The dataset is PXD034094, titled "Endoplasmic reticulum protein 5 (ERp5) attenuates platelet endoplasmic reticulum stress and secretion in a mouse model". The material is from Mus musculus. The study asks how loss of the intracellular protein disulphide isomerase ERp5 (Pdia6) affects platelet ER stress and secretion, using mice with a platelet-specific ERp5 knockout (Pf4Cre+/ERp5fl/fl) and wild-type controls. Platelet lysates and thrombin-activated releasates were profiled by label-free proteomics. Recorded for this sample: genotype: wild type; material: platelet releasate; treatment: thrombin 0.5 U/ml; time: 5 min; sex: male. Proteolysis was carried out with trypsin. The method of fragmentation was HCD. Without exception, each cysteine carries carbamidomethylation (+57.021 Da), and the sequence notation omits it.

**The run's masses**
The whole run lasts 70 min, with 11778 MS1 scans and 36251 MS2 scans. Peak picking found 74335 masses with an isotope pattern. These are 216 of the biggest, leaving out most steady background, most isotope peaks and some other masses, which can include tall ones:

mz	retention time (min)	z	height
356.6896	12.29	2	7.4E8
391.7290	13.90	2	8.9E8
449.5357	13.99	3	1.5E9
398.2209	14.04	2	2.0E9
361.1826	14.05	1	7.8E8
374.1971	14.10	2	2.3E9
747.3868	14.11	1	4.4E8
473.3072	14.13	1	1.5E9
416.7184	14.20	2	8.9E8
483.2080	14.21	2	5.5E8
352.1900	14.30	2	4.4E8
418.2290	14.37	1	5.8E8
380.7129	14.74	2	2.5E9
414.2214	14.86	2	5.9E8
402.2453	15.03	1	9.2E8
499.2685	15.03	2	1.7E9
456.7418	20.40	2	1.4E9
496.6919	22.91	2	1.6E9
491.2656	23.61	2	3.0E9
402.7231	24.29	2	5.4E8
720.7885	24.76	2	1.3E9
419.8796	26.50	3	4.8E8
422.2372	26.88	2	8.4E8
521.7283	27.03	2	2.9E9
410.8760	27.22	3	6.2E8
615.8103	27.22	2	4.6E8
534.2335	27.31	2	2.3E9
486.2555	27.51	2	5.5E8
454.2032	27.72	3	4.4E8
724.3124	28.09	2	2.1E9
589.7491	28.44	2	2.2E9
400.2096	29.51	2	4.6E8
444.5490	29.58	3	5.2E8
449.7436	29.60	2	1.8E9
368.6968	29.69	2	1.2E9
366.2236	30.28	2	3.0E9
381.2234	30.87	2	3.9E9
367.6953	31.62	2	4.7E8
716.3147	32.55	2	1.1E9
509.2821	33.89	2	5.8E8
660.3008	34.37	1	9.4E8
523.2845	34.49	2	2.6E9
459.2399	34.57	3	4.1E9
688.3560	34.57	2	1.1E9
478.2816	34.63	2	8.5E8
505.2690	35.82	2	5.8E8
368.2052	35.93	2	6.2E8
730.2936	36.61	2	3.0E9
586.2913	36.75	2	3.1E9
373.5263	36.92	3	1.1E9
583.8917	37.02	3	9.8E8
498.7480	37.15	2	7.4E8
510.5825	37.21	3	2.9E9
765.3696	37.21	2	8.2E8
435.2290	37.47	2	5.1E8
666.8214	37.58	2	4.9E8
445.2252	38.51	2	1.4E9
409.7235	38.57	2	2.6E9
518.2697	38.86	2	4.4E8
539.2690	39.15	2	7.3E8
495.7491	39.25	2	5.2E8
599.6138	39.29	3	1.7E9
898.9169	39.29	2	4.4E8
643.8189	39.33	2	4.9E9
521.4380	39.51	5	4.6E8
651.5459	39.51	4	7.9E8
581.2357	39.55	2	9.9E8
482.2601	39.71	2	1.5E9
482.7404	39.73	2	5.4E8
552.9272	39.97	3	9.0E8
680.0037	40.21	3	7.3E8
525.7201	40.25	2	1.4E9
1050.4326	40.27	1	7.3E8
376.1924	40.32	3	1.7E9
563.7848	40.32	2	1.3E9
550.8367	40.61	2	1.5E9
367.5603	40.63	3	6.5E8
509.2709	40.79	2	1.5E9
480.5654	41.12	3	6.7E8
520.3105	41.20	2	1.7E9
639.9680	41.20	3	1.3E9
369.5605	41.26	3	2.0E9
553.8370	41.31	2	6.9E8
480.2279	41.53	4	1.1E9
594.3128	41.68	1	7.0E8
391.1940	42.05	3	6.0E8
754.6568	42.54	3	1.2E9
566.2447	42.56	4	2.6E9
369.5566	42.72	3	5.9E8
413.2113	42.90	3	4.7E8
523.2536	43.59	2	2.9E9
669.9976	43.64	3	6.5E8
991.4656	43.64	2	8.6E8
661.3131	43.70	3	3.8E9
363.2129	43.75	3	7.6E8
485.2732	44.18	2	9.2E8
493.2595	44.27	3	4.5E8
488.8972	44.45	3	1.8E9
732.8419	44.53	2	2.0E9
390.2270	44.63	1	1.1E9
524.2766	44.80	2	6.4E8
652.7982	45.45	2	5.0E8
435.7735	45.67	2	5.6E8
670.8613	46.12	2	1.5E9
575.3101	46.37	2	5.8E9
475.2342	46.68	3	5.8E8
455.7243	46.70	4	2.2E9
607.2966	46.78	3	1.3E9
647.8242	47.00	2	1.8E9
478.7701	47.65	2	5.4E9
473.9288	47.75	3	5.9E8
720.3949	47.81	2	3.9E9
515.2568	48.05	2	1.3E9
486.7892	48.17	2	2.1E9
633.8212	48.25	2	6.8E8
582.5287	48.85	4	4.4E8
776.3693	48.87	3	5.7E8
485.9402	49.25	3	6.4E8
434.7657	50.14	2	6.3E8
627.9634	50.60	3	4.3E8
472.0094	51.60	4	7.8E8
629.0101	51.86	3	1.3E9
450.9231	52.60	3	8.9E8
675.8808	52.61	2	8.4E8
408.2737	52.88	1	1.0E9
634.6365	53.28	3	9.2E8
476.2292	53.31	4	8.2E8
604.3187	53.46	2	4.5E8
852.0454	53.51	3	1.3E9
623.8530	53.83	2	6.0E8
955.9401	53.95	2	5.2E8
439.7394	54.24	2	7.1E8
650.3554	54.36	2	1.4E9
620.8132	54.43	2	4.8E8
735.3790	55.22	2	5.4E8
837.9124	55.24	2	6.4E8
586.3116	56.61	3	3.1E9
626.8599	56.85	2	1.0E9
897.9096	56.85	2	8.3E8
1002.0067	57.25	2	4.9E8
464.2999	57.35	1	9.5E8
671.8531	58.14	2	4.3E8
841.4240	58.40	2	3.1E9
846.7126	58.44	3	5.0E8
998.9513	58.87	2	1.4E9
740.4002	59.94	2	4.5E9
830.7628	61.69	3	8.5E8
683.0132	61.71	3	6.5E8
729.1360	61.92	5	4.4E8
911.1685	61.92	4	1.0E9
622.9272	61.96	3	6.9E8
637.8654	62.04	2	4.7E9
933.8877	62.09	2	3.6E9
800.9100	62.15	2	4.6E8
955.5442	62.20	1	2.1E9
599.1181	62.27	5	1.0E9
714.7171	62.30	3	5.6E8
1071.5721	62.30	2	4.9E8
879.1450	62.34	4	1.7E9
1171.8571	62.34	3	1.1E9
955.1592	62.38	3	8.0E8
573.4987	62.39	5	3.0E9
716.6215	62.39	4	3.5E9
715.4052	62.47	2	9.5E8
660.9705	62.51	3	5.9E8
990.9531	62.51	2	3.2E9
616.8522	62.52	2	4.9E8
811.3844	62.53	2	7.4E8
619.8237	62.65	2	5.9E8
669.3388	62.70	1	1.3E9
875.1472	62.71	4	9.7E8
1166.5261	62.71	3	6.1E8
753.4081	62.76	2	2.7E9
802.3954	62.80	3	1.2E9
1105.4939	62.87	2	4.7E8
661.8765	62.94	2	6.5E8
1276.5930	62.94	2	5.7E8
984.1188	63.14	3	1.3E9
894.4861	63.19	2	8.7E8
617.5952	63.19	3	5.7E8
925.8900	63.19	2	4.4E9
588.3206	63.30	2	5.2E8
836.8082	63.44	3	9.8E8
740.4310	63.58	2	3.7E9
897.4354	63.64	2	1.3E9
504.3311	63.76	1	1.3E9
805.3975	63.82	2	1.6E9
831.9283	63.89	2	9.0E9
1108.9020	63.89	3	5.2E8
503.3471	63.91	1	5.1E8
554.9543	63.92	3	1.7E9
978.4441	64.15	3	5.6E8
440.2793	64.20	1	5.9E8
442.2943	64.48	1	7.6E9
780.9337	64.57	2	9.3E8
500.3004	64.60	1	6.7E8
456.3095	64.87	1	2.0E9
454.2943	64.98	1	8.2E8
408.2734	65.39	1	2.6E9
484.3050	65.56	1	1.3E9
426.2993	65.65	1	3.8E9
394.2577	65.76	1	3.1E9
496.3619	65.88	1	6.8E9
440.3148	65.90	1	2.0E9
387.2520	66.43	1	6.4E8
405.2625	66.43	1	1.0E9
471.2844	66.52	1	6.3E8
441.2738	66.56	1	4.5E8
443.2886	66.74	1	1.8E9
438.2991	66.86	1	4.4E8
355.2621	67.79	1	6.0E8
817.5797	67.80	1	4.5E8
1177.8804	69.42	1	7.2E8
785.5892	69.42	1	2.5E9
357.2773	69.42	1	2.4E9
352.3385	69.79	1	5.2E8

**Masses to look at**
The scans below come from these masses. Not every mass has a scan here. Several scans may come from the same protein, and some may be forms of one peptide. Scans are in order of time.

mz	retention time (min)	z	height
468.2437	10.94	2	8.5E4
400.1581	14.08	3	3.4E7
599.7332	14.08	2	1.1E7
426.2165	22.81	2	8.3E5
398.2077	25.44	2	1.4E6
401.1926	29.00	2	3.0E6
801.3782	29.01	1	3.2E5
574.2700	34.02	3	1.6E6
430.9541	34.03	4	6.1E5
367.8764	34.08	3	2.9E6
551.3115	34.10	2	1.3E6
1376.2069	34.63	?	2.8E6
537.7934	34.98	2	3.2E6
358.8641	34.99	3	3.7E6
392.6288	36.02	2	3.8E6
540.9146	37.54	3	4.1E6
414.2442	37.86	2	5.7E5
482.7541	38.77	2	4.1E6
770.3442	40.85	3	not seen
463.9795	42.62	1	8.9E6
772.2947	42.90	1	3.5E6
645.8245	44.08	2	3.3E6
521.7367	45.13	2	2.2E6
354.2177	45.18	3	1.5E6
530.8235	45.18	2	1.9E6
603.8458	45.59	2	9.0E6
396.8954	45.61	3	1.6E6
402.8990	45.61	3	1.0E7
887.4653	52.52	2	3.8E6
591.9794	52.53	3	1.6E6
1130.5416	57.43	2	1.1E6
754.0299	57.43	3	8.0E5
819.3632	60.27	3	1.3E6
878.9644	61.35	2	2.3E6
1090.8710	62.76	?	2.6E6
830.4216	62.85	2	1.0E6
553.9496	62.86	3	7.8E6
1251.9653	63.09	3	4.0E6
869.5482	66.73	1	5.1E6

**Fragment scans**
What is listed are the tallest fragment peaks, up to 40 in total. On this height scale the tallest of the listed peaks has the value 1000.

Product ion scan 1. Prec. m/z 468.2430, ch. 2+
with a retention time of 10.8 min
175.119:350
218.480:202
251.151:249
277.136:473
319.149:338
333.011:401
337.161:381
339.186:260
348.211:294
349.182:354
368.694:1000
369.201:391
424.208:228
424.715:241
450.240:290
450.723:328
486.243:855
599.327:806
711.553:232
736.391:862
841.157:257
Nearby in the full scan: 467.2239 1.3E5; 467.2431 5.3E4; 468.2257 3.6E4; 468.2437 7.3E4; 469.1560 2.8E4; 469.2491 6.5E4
Proposed sequence: AQHLHSSR (prob. 0.99)
Fragment annotation:
175.119: y1
251.151: int. HL
319.149: b3-18
337.161: b3
349.182: y3
368.694: y6^2+
424.208: y7-17^2+
450.240: b4
486.243: y4
599.327: y5
736.391: y6

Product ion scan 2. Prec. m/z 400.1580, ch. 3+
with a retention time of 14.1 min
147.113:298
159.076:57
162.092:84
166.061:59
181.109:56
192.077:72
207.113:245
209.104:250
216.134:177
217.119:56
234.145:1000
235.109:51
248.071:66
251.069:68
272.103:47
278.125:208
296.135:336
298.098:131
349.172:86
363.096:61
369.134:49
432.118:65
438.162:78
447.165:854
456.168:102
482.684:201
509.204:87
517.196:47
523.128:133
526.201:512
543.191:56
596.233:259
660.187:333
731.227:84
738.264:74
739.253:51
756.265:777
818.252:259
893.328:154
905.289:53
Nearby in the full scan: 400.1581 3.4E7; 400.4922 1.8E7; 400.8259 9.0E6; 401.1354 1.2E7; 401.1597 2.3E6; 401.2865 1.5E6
Proposed sequence: FSAHCSCDSK (prob. 0.99)
Fragment annotation:
147.113: y1
159.076: int. SA
181.109: int. AH-28
207.113: a2
209.104: int. AH
216.134: y2-18
217.119: y2-17
234.145: y2
235.109: b2
248.071: int. CS
278.125: int. SAH-18
296.135: int. SAH
298.098: int. HC
349.172: y3
363.096: int. SCD
369.134: int. AHC
438.162: y7-18^2+
447.165: y7^2+
456.168: int. SAHC
482.684: y8^2+
509.204: y4
517.196: y9-18^2+
523.128: int. CSCD
526.201: y9^2+
596.233: y5
756.265: y6
893.328: y7

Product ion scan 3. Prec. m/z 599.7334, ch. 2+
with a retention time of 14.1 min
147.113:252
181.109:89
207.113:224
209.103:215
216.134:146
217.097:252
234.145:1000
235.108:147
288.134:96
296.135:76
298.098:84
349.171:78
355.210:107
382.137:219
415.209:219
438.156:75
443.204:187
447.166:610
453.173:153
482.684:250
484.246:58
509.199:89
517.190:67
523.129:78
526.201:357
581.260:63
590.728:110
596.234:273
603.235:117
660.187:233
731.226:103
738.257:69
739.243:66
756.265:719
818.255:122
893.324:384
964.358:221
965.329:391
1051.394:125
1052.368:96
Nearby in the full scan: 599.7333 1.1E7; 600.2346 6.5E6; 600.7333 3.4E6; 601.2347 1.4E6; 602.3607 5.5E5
Same neutral mass as scan 2, at another charge and at about the same time. The peaks in common include that scan's y3, y4, y5, y6, y7, y7^2+, y8^2+ and y9^2+.
Proposed sequence: FSAHCSCDSK (prob. 0.99)
Fragment annotation:
147.113: y1
181.109: int. AH-28
207.113: a2
209.103: int. AH
216.134: y2-18
217.097: b2-18
234.145: y2
235.108: b2
288.134: b3-18
296.135: int. SAH
298.098: int. HC
349.171: y3
415.209: a4
438.156: y7-18^2+
443.204: b4
447.166: y7^2+
482.684: y8^2+
509.199: y4
517.190: y9-18^2+
523.129: int. CSCD
526.201: y9^2+
590.728: prec-18^2+
596.234: y5
603.235: b5
738.257: y6-18
739.243: y6-17
756.265: y6
893.324: y7
964.358: y8
965.329: b8
1051.394: y9

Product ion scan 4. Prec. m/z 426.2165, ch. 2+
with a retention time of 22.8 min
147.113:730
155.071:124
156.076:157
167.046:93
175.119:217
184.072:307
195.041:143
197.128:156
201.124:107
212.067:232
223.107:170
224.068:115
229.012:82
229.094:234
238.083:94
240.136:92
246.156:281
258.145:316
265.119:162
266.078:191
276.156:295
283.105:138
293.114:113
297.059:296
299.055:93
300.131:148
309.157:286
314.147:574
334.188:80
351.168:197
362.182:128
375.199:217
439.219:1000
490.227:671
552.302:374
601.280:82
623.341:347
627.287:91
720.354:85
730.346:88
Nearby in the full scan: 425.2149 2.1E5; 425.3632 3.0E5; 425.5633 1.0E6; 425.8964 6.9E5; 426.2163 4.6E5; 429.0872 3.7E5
Proposed sequence: NNAIYEK (prob. 0.99)
Fragment annotation:
147.113: y1
212.067: b2-17
229.094: b2
258.145: y2-18
265.119: int. YE-28
276.156: y2
283.105: b3-17
293.114: int. YE
300.131: b3
439.219: y3
552.302: y4
623.341: y5
720.354: y6-17

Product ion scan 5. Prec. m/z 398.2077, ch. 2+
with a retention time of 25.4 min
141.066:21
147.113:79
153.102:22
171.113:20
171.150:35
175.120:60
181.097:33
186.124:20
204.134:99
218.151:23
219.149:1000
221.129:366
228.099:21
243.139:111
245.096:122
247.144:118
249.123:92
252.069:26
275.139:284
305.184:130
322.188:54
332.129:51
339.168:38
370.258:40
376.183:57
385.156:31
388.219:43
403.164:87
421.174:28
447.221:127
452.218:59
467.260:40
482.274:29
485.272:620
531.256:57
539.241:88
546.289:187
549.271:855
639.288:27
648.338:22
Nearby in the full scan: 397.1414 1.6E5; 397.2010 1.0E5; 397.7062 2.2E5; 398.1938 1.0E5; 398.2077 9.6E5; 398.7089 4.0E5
Proposed sequence: FVPM(ox)SAK (prob. 0.99)
Fragment annotation:
147.113: y1
218.151: y2
219.149: a2
243.139: y5-64^2+
245.096: int. PM(ox)
247.144: b2
275.139: y5^2+
305.184: y3
332.129: int. PM(ox)S
388.219: y4-64
403.164: int. PM(ox)SA
452.218: y4
485.272: y5-64
531.256: y5-18
549.271: y5
648.338: y6

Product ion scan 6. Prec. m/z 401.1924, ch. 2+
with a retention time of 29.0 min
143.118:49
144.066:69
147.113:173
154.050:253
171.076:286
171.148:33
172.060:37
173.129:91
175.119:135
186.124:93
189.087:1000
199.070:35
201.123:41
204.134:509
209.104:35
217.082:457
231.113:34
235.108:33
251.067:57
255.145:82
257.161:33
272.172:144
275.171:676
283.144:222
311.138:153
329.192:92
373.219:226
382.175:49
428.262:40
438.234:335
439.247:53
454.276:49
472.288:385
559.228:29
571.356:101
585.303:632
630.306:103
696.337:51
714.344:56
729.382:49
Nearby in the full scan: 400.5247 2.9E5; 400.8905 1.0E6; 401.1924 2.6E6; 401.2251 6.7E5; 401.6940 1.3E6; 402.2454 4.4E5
Proposed sequence: SEFYAGK (prob. 0.99)
Fragment annotation:
147.113: y1
186.124: y2-18
189.087: a2
199.070: b2-18
204.134: y2
217.082: b2
235.108: int. YA
257.161: y3-18
275.171: y3
283.144: int. FY-28
311.138: int. FY
382.175: int. FYA
438.234: y4
585.303: y5
696.337: y6-18
714.344: y6

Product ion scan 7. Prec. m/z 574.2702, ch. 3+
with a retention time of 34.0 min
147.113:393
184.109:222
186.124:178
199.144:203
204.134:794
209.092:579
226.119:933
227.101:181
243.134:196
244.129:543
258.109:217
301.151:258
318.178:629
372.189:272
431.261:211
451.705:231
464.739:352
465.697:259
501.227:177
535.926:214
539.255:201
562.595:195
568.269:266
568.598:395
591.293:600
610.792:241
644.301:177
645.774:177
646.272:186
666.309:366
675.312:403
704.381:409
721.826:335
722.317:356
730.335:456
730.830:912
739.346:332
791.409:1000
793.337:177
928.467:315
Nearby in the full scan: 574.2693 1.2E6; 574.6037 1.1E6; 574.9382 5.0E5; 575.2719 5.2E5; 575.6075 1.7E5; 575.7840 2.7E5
Proposed sequence: DKQEYEHSICINGK (prob. 0.99)
Fragment annotation:
147.113: y1
186.124: y2-18
204.134: y2
226.119: b2-18
227.101: b2-17
244.129: b2
258.109: int. QE
301.151: y3-17
318.178: y3
372.189: b3
431.261: y4
464.739: y8^2+
465.697: b7^2+
501.227: b4
535.926: y13^3+
568.269: prec-18^3+
568.598: prec-17^3+
591.293: y5
610.792: y10^2+
645.774: b10^2+
646.272: b10^2+ M+1
666.309: y11-18^2+
675.312: y11^2+
704.381: y6
730.335: y12-18^2+
730.830: y12-17^2+
739.346: y12^2+
791.409: y7
793.337: b6
928.467: y8

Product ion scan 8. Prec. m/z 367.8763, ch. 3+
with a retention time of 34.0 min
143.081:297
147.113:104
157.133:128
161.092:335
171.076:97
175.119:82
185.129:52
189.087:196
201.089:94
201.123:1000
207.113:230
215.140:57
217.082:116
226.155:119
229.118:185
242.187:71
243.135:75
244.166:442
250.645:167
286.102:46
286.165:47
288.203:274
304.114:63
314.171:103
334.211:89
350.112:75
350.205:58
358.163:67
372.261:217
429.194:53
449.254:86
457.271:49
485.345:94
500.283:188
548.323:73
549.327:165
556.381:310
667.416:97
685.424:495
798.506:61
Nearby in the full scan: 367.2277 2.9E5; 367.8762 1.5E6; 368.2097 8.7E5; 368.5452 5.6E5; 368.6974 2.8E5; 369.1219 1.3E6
Proposed sequence: STDIEAIKPK (prob. 0.99)
Fragment annotation:
147.113: y1
157.133: int. AI-28
161.092: a2
171.076: b2-18
185.129: int. AI
189.087: b2
201.089: int. EA
201.123: int. DI-28
215.140: int. IE-28
217.082: int. TD
226.155: y2-18
229.118: int. DI
242.187: int. IK
243.135: int. IE
244.166: y2
286.102: b3-18
304.114: b3
314.171: int. IEA
334.211: y6-18^2+
358.163: int. DIE
372.261: y3
457.271: y8^2+
485.345: y4
556.381: y5
667.416: y6-18
685.424: y6
798.506: y7

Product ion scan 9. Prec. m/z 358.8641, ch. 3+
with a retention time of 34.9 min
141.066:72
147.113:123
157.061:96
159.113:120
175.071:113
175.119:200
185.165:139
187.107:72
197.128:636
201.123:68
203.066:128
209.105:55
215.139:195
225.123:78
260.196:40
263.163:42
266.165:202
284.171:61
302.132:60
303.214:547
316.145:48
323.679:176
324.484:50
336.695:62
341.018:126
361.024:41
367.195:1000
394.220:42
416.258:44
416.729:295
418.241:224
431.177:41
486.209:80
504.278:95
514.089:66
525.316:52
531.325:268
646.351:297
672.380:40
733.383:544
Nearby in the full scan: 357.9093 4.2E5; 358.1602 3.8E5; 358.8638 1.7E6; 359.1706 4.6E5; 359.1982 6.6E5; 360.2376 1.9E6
Proposed sequence: ELVSDLDKR (prob. 0.99)
Fragment annotation:
159.113: int. VS-28
175.071: int. SD-28
175.119: y1
187.107: int. VS
203.066: int. SD
215.139: a2
225.123: b2-18
266.165: y4^2+
302.132: int. VSD
303.214: y2
323.679: y5^2+
367.195: y6^2+
416.729: y7^2+
418.241: y3
431.177: int. SDLD
531.325: y4
646.351: y5
733.383: y6

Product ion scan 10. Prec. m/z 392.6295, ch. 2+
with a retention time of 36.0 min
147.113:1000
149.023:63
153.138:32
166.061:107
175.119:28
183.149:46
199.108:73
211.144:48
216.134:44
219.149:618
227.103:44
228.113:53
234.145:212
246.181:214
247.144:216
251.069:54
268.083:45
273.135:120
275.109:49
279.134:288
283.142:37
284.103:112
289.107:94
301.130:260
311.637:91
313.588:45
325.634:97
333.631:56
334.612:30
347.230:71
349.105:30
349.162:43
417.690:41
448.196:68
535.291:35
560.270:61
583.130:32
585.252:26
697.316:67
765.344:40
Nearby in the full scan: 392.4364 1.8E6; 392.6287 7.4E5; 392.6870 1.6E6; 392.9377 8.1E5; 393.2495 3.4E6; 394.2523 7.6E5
Proposed sequence: unassigned

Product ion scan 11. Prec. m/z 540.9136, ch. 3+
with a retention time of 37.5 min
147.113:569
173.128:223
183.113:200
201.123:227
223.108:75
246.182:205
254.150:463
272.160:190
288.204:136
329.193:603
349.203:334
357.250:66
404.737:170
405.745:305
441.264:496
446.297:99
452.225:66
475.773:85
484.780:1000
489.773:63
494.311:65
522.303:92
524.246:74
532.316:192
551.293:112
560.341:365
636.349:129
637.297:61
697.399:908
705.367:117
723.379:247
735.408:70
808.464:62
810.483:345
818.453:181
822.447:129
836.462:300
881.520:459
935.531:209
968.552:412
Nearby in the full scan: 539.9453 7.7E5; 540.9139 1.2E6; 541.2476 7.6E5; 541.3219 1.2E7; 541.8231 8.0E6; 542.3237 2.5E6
Proposed sequence: YSPSEAGLHEM(ox)DIR (prob. 0.30); or something unlisted (prob. 0.70)
Fragment annotation:
223.108: a2
288.204: y2
637.297: y11^2+

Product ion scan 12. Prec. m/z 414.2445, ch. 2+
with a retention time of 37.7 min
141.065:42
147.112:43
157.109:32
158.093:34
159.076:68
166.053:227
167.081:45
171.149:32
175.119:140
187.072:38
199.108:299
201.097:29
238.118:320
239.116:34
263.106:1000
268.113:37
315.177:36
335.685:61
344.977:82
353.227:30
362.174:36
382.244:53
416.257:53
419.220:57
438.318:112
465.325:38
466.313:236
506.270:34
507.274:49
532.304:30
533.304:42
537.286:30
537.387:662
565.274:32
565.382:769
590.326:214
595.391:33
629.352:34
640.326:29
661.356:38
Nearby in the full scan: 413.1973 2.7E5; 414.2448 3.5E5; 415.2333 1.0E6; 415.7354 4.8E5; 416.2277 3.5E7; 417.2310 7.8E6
Proposed sequence: RPVIVPM(ox) (prob. 0.95)
Fragment annotation:
166.053: y1
199.108: y2-64
263.106: y2
353.227: b3
362.174: y3
382.244: prec-64^2+
438.318: a4
466.313: b4
537.387: a5
565.382: b5

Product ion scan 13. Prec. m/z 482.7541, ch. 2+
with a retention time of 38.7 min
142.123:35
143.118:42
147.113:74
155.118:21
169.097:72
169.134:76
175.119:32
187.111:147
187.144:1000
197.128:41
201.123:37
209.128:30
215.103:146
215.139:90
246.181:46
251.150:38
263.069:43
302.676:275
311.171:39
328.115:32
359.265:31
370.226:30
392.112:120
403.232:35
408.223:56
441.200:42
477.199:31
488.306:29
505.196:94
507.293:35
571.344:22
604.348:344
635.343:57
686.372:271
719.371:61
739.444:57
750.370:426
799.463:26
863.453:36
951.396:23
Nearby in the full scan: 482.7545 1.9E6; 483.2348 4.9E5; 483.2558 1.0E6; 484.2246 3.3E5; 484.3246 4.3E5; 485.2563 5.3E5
Proposed sequence: TIDM(ox)ELVK (prob. 0.99)
Fragment annotation:
147.113: y1
187.144: a2
197.128: b2-18
215.139: b2
246.181: y2
263.069: int. DM(ox)
359.265: y3
392.112: int. DM(ox)E
477.199: b4
488.306: y4
505.196: int. IDM(ox)E
571.344: y5-64
635.343: y5
686.372: y6-64
750.370: y6
863.453: y7

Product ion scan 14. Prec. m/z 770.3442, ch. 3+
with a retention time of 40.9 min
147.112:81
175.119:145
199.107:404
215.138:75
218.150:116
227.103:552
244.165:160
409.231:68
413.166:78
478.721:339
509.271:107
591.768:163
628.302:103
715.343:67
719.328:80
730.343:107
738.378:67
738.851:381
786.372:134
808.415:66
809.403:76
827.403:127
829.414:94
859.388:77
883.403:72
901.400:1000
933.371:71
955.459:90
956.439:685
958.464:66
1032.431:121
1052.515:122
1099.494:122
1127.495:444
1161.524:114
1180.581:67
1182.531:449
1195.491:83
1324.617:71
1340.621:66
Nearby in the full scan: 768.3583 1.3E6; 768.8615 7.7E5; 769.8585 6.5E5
Proposed sequence: DRVAGESADPEPEPEADYYAK (prob. 0.99)
Fragment annotation:
147.112: y1
199.107: int. PE-28
218.150: y2
227.103: int. PE
413.166: int. ADPE
478.721: y8^2+
591.768: y10^2+
628.302: b6
715.343: b7
730.343: y6
786.372: b8
859.388: y7
901.400: b9
956.439: y8
1099.494: a11
1127.495: b11
1182.531: y10

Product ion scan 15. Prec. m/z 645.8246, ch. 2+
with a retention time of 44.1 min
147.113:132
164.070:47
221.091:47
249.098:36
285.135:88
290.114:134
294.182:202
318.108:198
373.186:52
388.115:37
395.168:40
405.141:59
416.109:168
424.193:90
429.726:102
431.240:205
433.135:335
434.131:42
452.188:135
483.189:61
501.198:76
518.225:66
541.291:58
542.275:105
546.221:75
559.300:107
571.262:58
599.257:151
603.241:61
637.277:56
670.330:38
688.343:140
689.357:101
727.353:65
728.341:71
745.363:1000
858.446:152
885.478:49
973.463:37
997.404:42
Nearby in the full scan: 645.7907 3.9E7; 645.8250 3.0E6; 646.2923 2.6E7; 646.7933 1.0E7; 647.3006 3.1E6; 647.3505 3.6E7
Proposed sequence: YGGQPVPNFPSK (prob. 0.60); or something unlisted (prob. 0.40)
Fragment annotation:
147.113: y1
221.091: b2
689.357: y6
885.478: y8

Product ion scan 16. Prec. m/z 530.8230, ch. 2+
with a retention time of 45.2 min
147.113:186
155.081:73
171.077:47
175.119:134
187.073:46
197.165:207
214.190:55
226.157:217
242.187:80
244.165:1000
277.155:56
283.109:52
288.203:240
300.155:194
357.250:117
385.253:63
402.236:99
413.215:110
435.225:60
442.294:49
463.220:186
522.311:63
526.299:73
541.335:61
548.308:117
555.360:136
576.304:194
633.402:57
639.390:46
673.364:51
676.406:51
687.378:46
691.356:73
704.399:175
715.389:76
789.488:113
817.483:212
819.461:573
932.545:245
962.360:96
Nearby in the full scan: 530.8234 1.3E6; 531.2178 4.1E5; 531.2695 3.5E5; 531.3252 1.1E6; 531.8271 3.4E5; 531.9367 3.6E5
Proposed sequence: KIGELYLPK (prob. 0.99)
Fragment annotation:
147.113: y1
187.073: int. GE
214.190: a2
226.157: y2-18
242.187: b2
244.165: y2
277.155: int. LY
300.155: int. IGE
357.250: y3
463.220: int. GELY
522.311: prec-17^2+
541.335: b5
633.402: y5
676.406: a6
687.378: b6-17
704.399: b6
789.488: a7
817.483: b7
819.461: y7
932.545: y8

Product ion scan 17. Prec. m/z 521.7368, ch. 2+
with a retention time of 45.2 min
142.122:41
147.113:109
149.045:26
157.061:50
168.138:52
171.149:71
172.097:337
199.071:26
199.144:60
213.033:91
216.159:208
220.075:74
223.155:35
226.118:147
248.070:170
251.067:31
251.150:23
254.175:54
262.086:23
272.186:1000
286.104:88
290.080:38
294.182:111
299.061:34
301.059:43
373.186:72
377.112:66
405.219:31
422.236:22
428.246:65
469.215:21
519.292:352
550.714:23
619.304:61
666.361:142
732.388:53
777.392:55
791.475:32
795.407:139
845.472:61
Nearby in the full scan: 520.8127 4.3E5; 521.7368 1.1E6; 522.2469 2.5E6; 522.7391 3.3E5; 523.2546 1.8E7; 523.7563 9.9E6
Proposed sequence: SCEFPQFK (prob. 0.99)
Fragment annotation:
147.113: y1
220.075: a2
248.070: b2
294.182: y2
373.186: int. FPQ
377.112: b3
422.236: y3
469.215: y7-18^2+
519.292: y4
666.361: y5
777.392: y6-18
795.407: y6

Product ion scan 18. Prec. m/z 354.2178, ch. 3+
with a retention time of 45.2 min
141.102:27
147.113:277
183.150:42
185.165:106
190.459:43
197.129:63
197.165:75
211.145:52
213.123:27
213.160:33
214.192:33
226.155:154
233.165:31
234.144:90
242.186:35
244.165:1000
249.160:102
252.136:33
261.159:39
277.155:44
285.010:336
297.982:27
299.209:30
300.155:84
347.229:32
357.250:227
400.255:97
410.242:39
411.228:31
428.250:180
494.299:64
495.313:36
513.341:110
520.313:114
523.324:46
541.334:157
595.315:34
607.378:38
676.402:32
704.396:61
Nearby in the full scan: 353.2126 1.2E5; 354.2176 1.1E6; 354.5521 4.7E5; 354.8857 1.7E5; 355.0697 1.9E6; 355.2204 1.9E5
Same neutral mass as scan 16, at another charge and at about the same time. The peaks in common include scan 16's b2, b5, b6, y1, y2 and y3.
Proposed sequence: KIGELYLPK (prob. 0.99)
Fragment annotation:
141.102: b3-18^2+
147.113: y1
183.150: int. LP-28
211.145: int. LP
214.192: a2
226.155: y2-18
242.186: b2
244.165: y2
249.160: int. LY-28
277.155: int. LY
299.209: b3
300.155: int. IGE
357.250: y3
400.255: a4
411.228: b4-17
428.250: b4
513.341: a5
520.313: y4
523.324: b5-18
541.334: b5
676.402: a6
704.396: b6

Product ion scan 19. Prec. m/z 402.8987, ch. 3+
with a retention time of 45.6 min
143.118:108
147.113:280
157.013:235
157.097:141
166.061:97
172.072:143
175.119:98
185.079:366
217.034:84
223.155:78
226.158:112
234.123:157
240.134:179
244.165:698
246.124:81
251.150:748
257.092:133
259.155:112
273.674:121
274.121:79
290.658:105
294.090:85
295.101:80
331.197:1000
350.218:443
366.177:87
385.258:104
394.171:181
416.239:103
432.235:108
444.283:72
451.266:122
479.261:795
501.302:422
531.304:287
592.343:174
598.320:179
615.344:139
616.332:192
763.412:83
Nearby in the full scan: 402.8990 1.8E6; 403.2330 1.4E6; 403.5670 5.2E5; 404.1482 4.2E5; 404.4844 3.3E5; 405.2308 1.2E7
Proposed sequence: LHVEINGISPK (prob. 0.99)
Fragment annotation:
147.113: y1
157.097: y3-18^2+
172.072: int. NG
223.155: a2
240.134: b4^2+
244.165: y2
251.150: b2
331.197: y3
350.218: b3
366.177: int. HVE
444.283: y4
451.266: a4
479.261: b4
501.302: y5
592.343: b5
598.320: y6-17
615.344: y6
763.412: b7

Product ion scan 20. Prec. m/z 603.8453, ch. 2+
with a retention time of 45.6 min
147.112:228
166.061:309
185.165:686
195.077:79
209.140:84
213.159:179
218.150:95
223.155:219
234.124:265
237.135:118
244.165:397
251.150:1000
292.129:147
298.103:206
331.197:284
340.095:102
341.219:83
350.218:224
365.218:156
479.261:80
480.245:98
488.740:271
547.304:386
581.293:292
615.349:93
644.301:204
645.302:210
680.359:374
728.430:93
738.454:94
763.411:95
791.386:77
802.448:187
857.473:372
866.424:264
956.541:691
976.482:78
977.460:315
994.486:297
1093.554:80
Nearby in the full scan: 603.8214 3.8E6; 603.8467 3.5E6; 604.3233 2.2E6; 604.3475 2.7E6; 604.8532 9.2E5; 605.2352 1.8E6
The same neutral mass as scan 19, at another charge and at about the same time. Recurring here: that scan's b2, b3, b4, b7, y1, y2, y3 and y6.
Proposed sequence: LHVEINGISPK (prob. 0.99)
Fragment annotation:
147.112: y1
209.140: int. HV-28
223.155: a2
237.135: int. HV
244.165: y2
251.150: b2
331.197: y3
350.218: b3
479.261: b4
547.304: y10^2+
615.349: y6
728.430: y7
763.411: b7
857.473: y8
956.541: y9

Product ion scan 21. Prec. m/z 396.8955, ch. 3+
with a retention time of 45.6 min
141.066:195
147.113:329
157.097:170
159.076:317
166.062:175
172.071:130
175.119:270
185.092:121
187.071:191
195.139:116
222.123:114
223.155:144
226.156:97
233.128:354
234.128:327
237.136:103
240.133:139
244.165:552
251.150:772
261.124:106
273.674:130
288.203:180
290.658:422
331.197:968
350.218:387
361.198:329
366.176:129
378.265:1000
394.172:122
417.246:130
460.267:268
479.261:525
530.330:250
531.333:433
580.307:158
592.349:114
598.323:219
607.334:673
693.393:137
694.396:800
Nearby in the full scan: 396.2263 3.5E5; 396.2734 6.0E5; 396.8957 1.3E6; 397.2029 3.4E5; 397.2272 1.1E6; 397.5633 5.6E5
Proposed sequence: unknown

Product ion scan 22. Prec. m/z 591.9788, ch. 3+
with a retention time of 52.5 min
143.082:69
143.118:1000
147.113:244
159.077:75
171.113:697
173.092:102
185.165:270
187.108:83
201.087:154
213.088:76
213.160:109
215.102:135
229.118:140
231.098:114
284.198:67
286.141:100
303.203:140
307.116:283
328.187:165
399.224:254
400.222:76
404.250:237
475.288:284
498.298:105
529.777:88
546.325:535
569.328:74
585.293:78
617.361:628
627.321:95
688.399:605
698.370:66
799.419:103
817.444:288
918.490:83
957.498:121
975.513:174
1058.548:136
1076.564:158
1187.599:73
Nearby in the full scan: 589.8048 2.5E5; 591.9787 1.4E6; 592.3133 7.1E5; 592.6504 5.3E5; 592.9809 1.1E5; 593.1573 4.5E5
Proposed sequence: AVLDVAETGTEAAAATGVK (prob. 0.99)
Fragment annotation:
143.082: int. AA
143.118: a2
147.113: y1
159.077: int. TG
171.113: b2
173.092: int. AT
185.165: int. VL-28
187.108: int. DV-28
201.087: int. AE
213.088: int. ET-18
213.160: int. VL
215.102: int. DV
229.118: int. LD
231.098: int. ET
284.198: b3
286.141: int. DVA
303.203: y3
328.187: int. VLD
399.224: b4
400.222: y9-18^2+
404.250: y4
475.288: y5
498.298: b5
529.777: y12-18^2+
546.325: y6
569.328: b6
617.361: y7
688.399: y8
698.370: b7
799.419: b8
817.444: y9
918.490: y10
957.498: b10
975.513: y11
1058.548: y12-18
1076.564: y12
1187.599: y13-18

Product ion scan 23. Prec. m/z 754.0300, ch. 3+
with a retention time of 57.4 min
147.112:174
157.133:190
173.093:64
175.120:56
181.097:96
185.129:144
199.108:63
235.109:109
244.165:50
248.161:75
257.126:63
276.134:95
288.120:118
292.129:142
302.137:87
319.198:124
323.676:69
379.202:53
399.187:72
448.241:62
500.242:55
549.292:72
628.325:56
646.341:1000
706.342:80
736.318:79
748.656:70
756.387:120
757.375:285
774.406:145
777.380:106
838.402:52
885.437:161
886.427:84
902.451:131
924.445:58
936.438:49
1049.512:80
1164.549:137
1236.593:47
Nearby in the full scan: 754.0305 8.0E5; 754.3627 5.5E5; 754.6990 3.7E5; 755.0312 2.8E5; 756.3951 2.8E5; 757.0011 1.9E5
Proposed sequence: ALYQTEAFTADFQQPTEATK (prob. 0.99)
Fragment annotation:
147.112: y1
157.133: a2
173.093: int. TA
181.097: int. PT-18
185.129: b2
199.108: int. PT
248.161: y2
257.126: int. QQ
276.134: int. FQ
288.120: int. TAD
292.129: int. YQ
302.137: int. TEA
319.198: y3
323.676: y6^2+
399.187: int. PTEA
448.241: y4
549.292: y5
628.325: y6-18
646.341: y6
706.342: b6
756.387: y7-18
757.375: y7-17
774.406: y7
777.380: b7
885.437: y8-17
902.451: y8
924.445: b8
1164.549: y10

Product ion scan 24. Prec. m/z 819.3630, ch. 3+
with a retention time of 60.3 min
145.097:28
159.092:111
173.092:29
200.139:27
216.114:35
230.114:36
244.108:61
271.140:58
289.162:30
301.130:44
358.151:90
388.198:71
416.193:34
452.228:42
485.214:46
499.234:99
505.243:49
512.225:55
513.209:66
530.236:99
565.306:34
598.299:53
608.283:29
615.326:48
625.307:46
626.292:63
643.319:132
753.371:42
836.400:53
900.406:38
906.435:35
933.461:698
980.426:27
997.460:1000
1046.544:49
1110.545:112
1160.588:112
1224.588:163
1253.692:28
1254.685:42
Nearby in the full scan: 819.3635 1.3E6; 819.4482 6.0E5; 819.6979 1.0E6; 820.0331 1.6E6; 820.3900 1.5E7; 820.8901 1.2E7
Proposed sequence: VGPDSVQCYHFGWSPSFPTCK (prob. 0.60); or something unlisted (prob. 0.40)
Fragment annotation:
159.092: immonium W
505.243: y4
836.400: y7

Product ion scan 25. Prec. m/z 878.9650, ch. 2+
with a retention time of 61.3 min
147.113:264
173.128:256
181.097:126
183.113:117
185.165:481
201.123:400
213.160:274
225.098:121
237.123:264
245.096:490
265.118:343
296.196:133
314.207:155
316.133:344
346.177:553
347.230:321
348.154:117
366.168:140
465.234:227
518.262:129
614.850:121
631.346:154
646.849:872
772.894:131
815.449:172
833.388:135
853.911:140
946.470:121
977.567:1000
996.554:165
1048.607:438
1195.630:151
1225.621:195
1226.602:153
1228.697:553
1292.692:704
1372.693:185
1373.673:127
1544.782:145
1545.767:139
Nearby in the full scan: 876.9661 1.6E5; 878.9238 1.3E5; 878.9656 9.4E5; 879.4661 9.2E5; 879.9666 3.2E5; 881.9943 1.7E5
Proposed sequence: VTYTPM(ox)APGSYLISIK (prob. 0.40); or something unlisted (prob. 0.60)
Fragment annotation:
147.113: y1
173.128: a2
183.113: b2-18
201.123: b2
237.123: int. TY-28
245.096: int. PM(ox)
265.118: int. TY
296.196: int. LIS-18
314.207: int. LIS
316.133: int. PM(ox)A
346.177: b3-18
347.230: y3
348.154: int. TYT-18
366.168: int. TYT
465.234: b4
518.262: int. PGSYL
614.850: y12-64^2+
631.346: int. PGSYLI
646.849: y12^2+
977.567: y9
1048.607: y10
1195.630: y11
1228.697: y12-64
1292.692: y12

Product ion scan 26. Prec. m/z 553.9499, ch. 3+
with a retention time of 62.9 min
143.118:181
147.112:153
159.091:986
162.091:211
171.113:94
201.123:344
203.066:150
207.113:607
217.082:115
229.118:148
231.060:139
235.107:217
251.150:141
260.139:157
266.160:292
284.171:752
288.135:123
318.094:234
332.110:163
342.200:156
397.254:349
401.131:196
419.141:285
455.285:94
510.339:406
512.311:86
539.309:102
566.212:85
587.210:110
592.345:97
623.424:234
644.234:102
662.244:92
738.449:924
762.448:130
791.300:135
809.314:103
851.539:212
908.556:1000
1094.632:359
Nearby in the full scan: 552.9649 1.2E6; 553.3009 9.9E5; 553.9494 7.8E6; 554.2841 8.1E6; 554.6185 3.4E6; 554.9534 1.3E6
Proposed sequence: FSDDTWGIDILLHK (prob. 0.99)
Fragment annotation:
143.118: int. GI-28
147.112: y1
159.091: immonium W
171.113: int. GI
201.123: int. ID-28
203.066: int. SD
207.113: a2
217.082: int. DT
229.118: int. ID
231.060: int. DD
235.107: b2
251.150: int. LH
260.139: int. TW-28
266.160: y2-18
284.171: y2
288.135: int. TW
318.094: int. SDD
332.110: int. DDT
342.200: int. IDI
397.254: y3
419.141: int. SDDT
455.285: int. IDIL
510.339: y4
539.309: y9-17^2+
566.212: b5
623.424: y5
738.449: y6
791.300: b7-18
809.314: b7
851.539: y7
908.556: y8
1094.632: y9

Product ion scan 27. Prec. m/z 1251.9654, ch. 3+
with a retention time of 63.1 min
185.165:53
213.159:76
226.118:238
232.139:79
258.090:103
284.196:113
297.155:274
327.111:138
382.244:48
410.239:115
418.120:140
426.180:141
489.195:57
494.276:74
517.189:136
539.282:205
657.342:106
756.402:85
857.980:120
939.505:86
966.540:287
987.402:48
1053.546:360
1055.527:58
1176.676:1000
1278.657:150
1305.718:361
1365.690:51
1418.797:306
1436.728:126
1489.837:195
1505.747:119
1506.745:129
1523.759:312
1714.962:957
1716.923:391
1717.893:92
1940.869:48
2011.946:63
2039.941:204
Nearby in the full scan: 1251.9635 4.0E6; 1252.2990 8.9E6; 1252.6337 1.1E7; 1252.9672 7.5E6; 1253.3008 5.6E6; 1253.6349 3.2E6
Proposed sequence: VLALYNQHNPGASASPCCVPQALEPLPIVYYVGR (prob. 0.99)
Fragment annotation:
185.165: a2
213.159: b2
226.118: int. PQ
232.139: y2
258.090: int. PC
284.196: b3
297.155: int. PQA
410.239: int. PQAL
418.120: int. PCC
494.276: y4
517.189: int. PCCV
539.282: int. IVYY
756.402: y6
857.980: y15^2+
939.505: b8
966.540: y8
1053.546: b9
1176.676: y10
1278.657: b12
1305.718: y11
1365.690: b13
1418.797: y12
1436.728: b14
1489.837: y13
1505.747: b15-18
1506.745: b15-17
1523.759: b15
1714.962: y15
1940.869: b18
2011.946: a19
2039.941: b19

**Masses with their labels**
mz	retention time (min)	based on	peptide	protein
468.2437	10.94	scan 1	AQHLHSSR	Tgfb1
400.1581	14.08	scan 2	FSAHCSCDSK	Tgfb1
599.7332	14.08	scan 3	FSAHCSCDSK	Tgfb1
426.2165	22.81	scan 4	NNAIYEK	Tgfb1
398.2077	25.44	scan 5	FVPM(ox)SAK	Serpina3n
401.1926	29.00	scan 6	SEFYAGK	Serpina3n
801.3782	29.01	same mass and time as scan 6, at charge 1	SEFYAGK	Serpina3n
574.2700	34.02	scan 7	DKQEYEHSICINGK	Cfhr4
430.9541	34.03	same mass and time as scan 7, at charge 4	DKQEYEHSICINGK	Cfhr4
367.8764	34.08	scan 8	STDIEAIKPK	Cfhr4
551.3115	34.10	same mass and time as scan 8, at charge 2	STDIEAIKPK	Cfhr4
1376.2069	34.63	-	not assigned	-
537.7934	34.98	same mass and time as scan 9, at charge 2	ELVSDLDKR	Serpina3n
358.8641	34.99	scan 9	ELVSDLDKR	Serpina3n
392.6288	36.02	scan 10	not assigned	-
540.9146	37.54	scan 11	YSPSEAGLHEM(ox)DIR (only a guess)	Flna, if the peptide is right
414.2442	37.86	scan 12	RPVIVPM(ox)	Serpina3n
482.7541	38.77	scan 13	TIDM(ox)ELVK	Tgfb1
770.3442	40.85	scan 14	DRVAGESADPEPEPEADYYAK	Tgfb1
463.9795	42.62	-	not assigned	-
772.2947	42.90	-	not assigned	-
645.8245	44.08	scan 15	YGGQPVPNFPSK (uncertain)	Flna, if the peptide is right
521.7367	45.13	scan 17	SCEFPQFK	Cfhr4
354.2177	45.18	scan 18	KIGELYLPK	Serpina3m
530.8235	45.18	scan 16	KIGELYLPK	Serpina3m
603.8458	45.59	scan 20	LHVEINGISPK	Tgfb1
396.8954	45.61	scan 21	not assigned	-
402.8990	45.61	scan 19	LHVEINGISPK	Tgfb1
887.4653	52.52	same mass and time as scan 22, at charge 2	AVLDVAETGTEAAAATGVK	Serpina3n
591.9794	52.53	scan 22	AVLDVAETGTEAAAATGVK	Serpina3n
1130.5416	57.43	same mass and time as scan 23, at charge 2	ALYQTEAFTADFQQPTEATK	Serpina3m
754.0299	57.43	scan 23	ALYQTEAFTADFQQPTEATK	Serpina3m
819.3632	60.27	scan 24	VGPDSVQCYHFGWSPSFPTCK (uncertain)	Cfhr4, if the peptide is right
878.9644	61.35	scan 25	VTYTPM(ox)APGSYLISIK (only a guess)	Flna, if the peptide is right
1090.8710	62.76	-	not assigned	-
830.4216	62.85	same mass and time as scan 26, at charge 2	FSDDTWGIDILLHK	Serpina3m
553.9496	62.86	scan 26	FSDDTWGIDILLHK	Serpina3m
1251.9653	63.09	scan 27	VLALYNQHNPGASASPCCVPQALEPLPIVYYVGR	Tgfb1
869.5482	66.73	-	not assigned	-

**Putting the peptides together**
- Scans 1, 2, 3, 4, 13, 14, 19, 20 and 27: 7 peptides of Transforming growth factor beta-1 proprotein (Tgfb1, P04202). These scans cover residues 35-42, 86-106, 117-123, 219-228, 232-242, 268-275 and 339-372 of its 390 residues.
- Scans 5, 6, 9, 12 and 22: 5 peptides of Serine protease inhibitor A3N (Serpina3n, Q91WP6). These scans cover residues 192-200, 227-233, 235-241 and 359-384 of its 418 residues.
- Scans 7, 8 and 17: 3 peptides of Complement factor H-related protein C (Cfhr4, Q0KHD3). These scans cover residues 27-34, 461-470 and 486-499 of its 879 residues. Scan 24 may belong here too.
- Scans 16, 18, 23 and 26: 3 peptides of Serine protease inhibitor A3M (Serpina3m, Q03734). These scans cover residues 21-34, 157-176 and 305-313 of its 418 residues.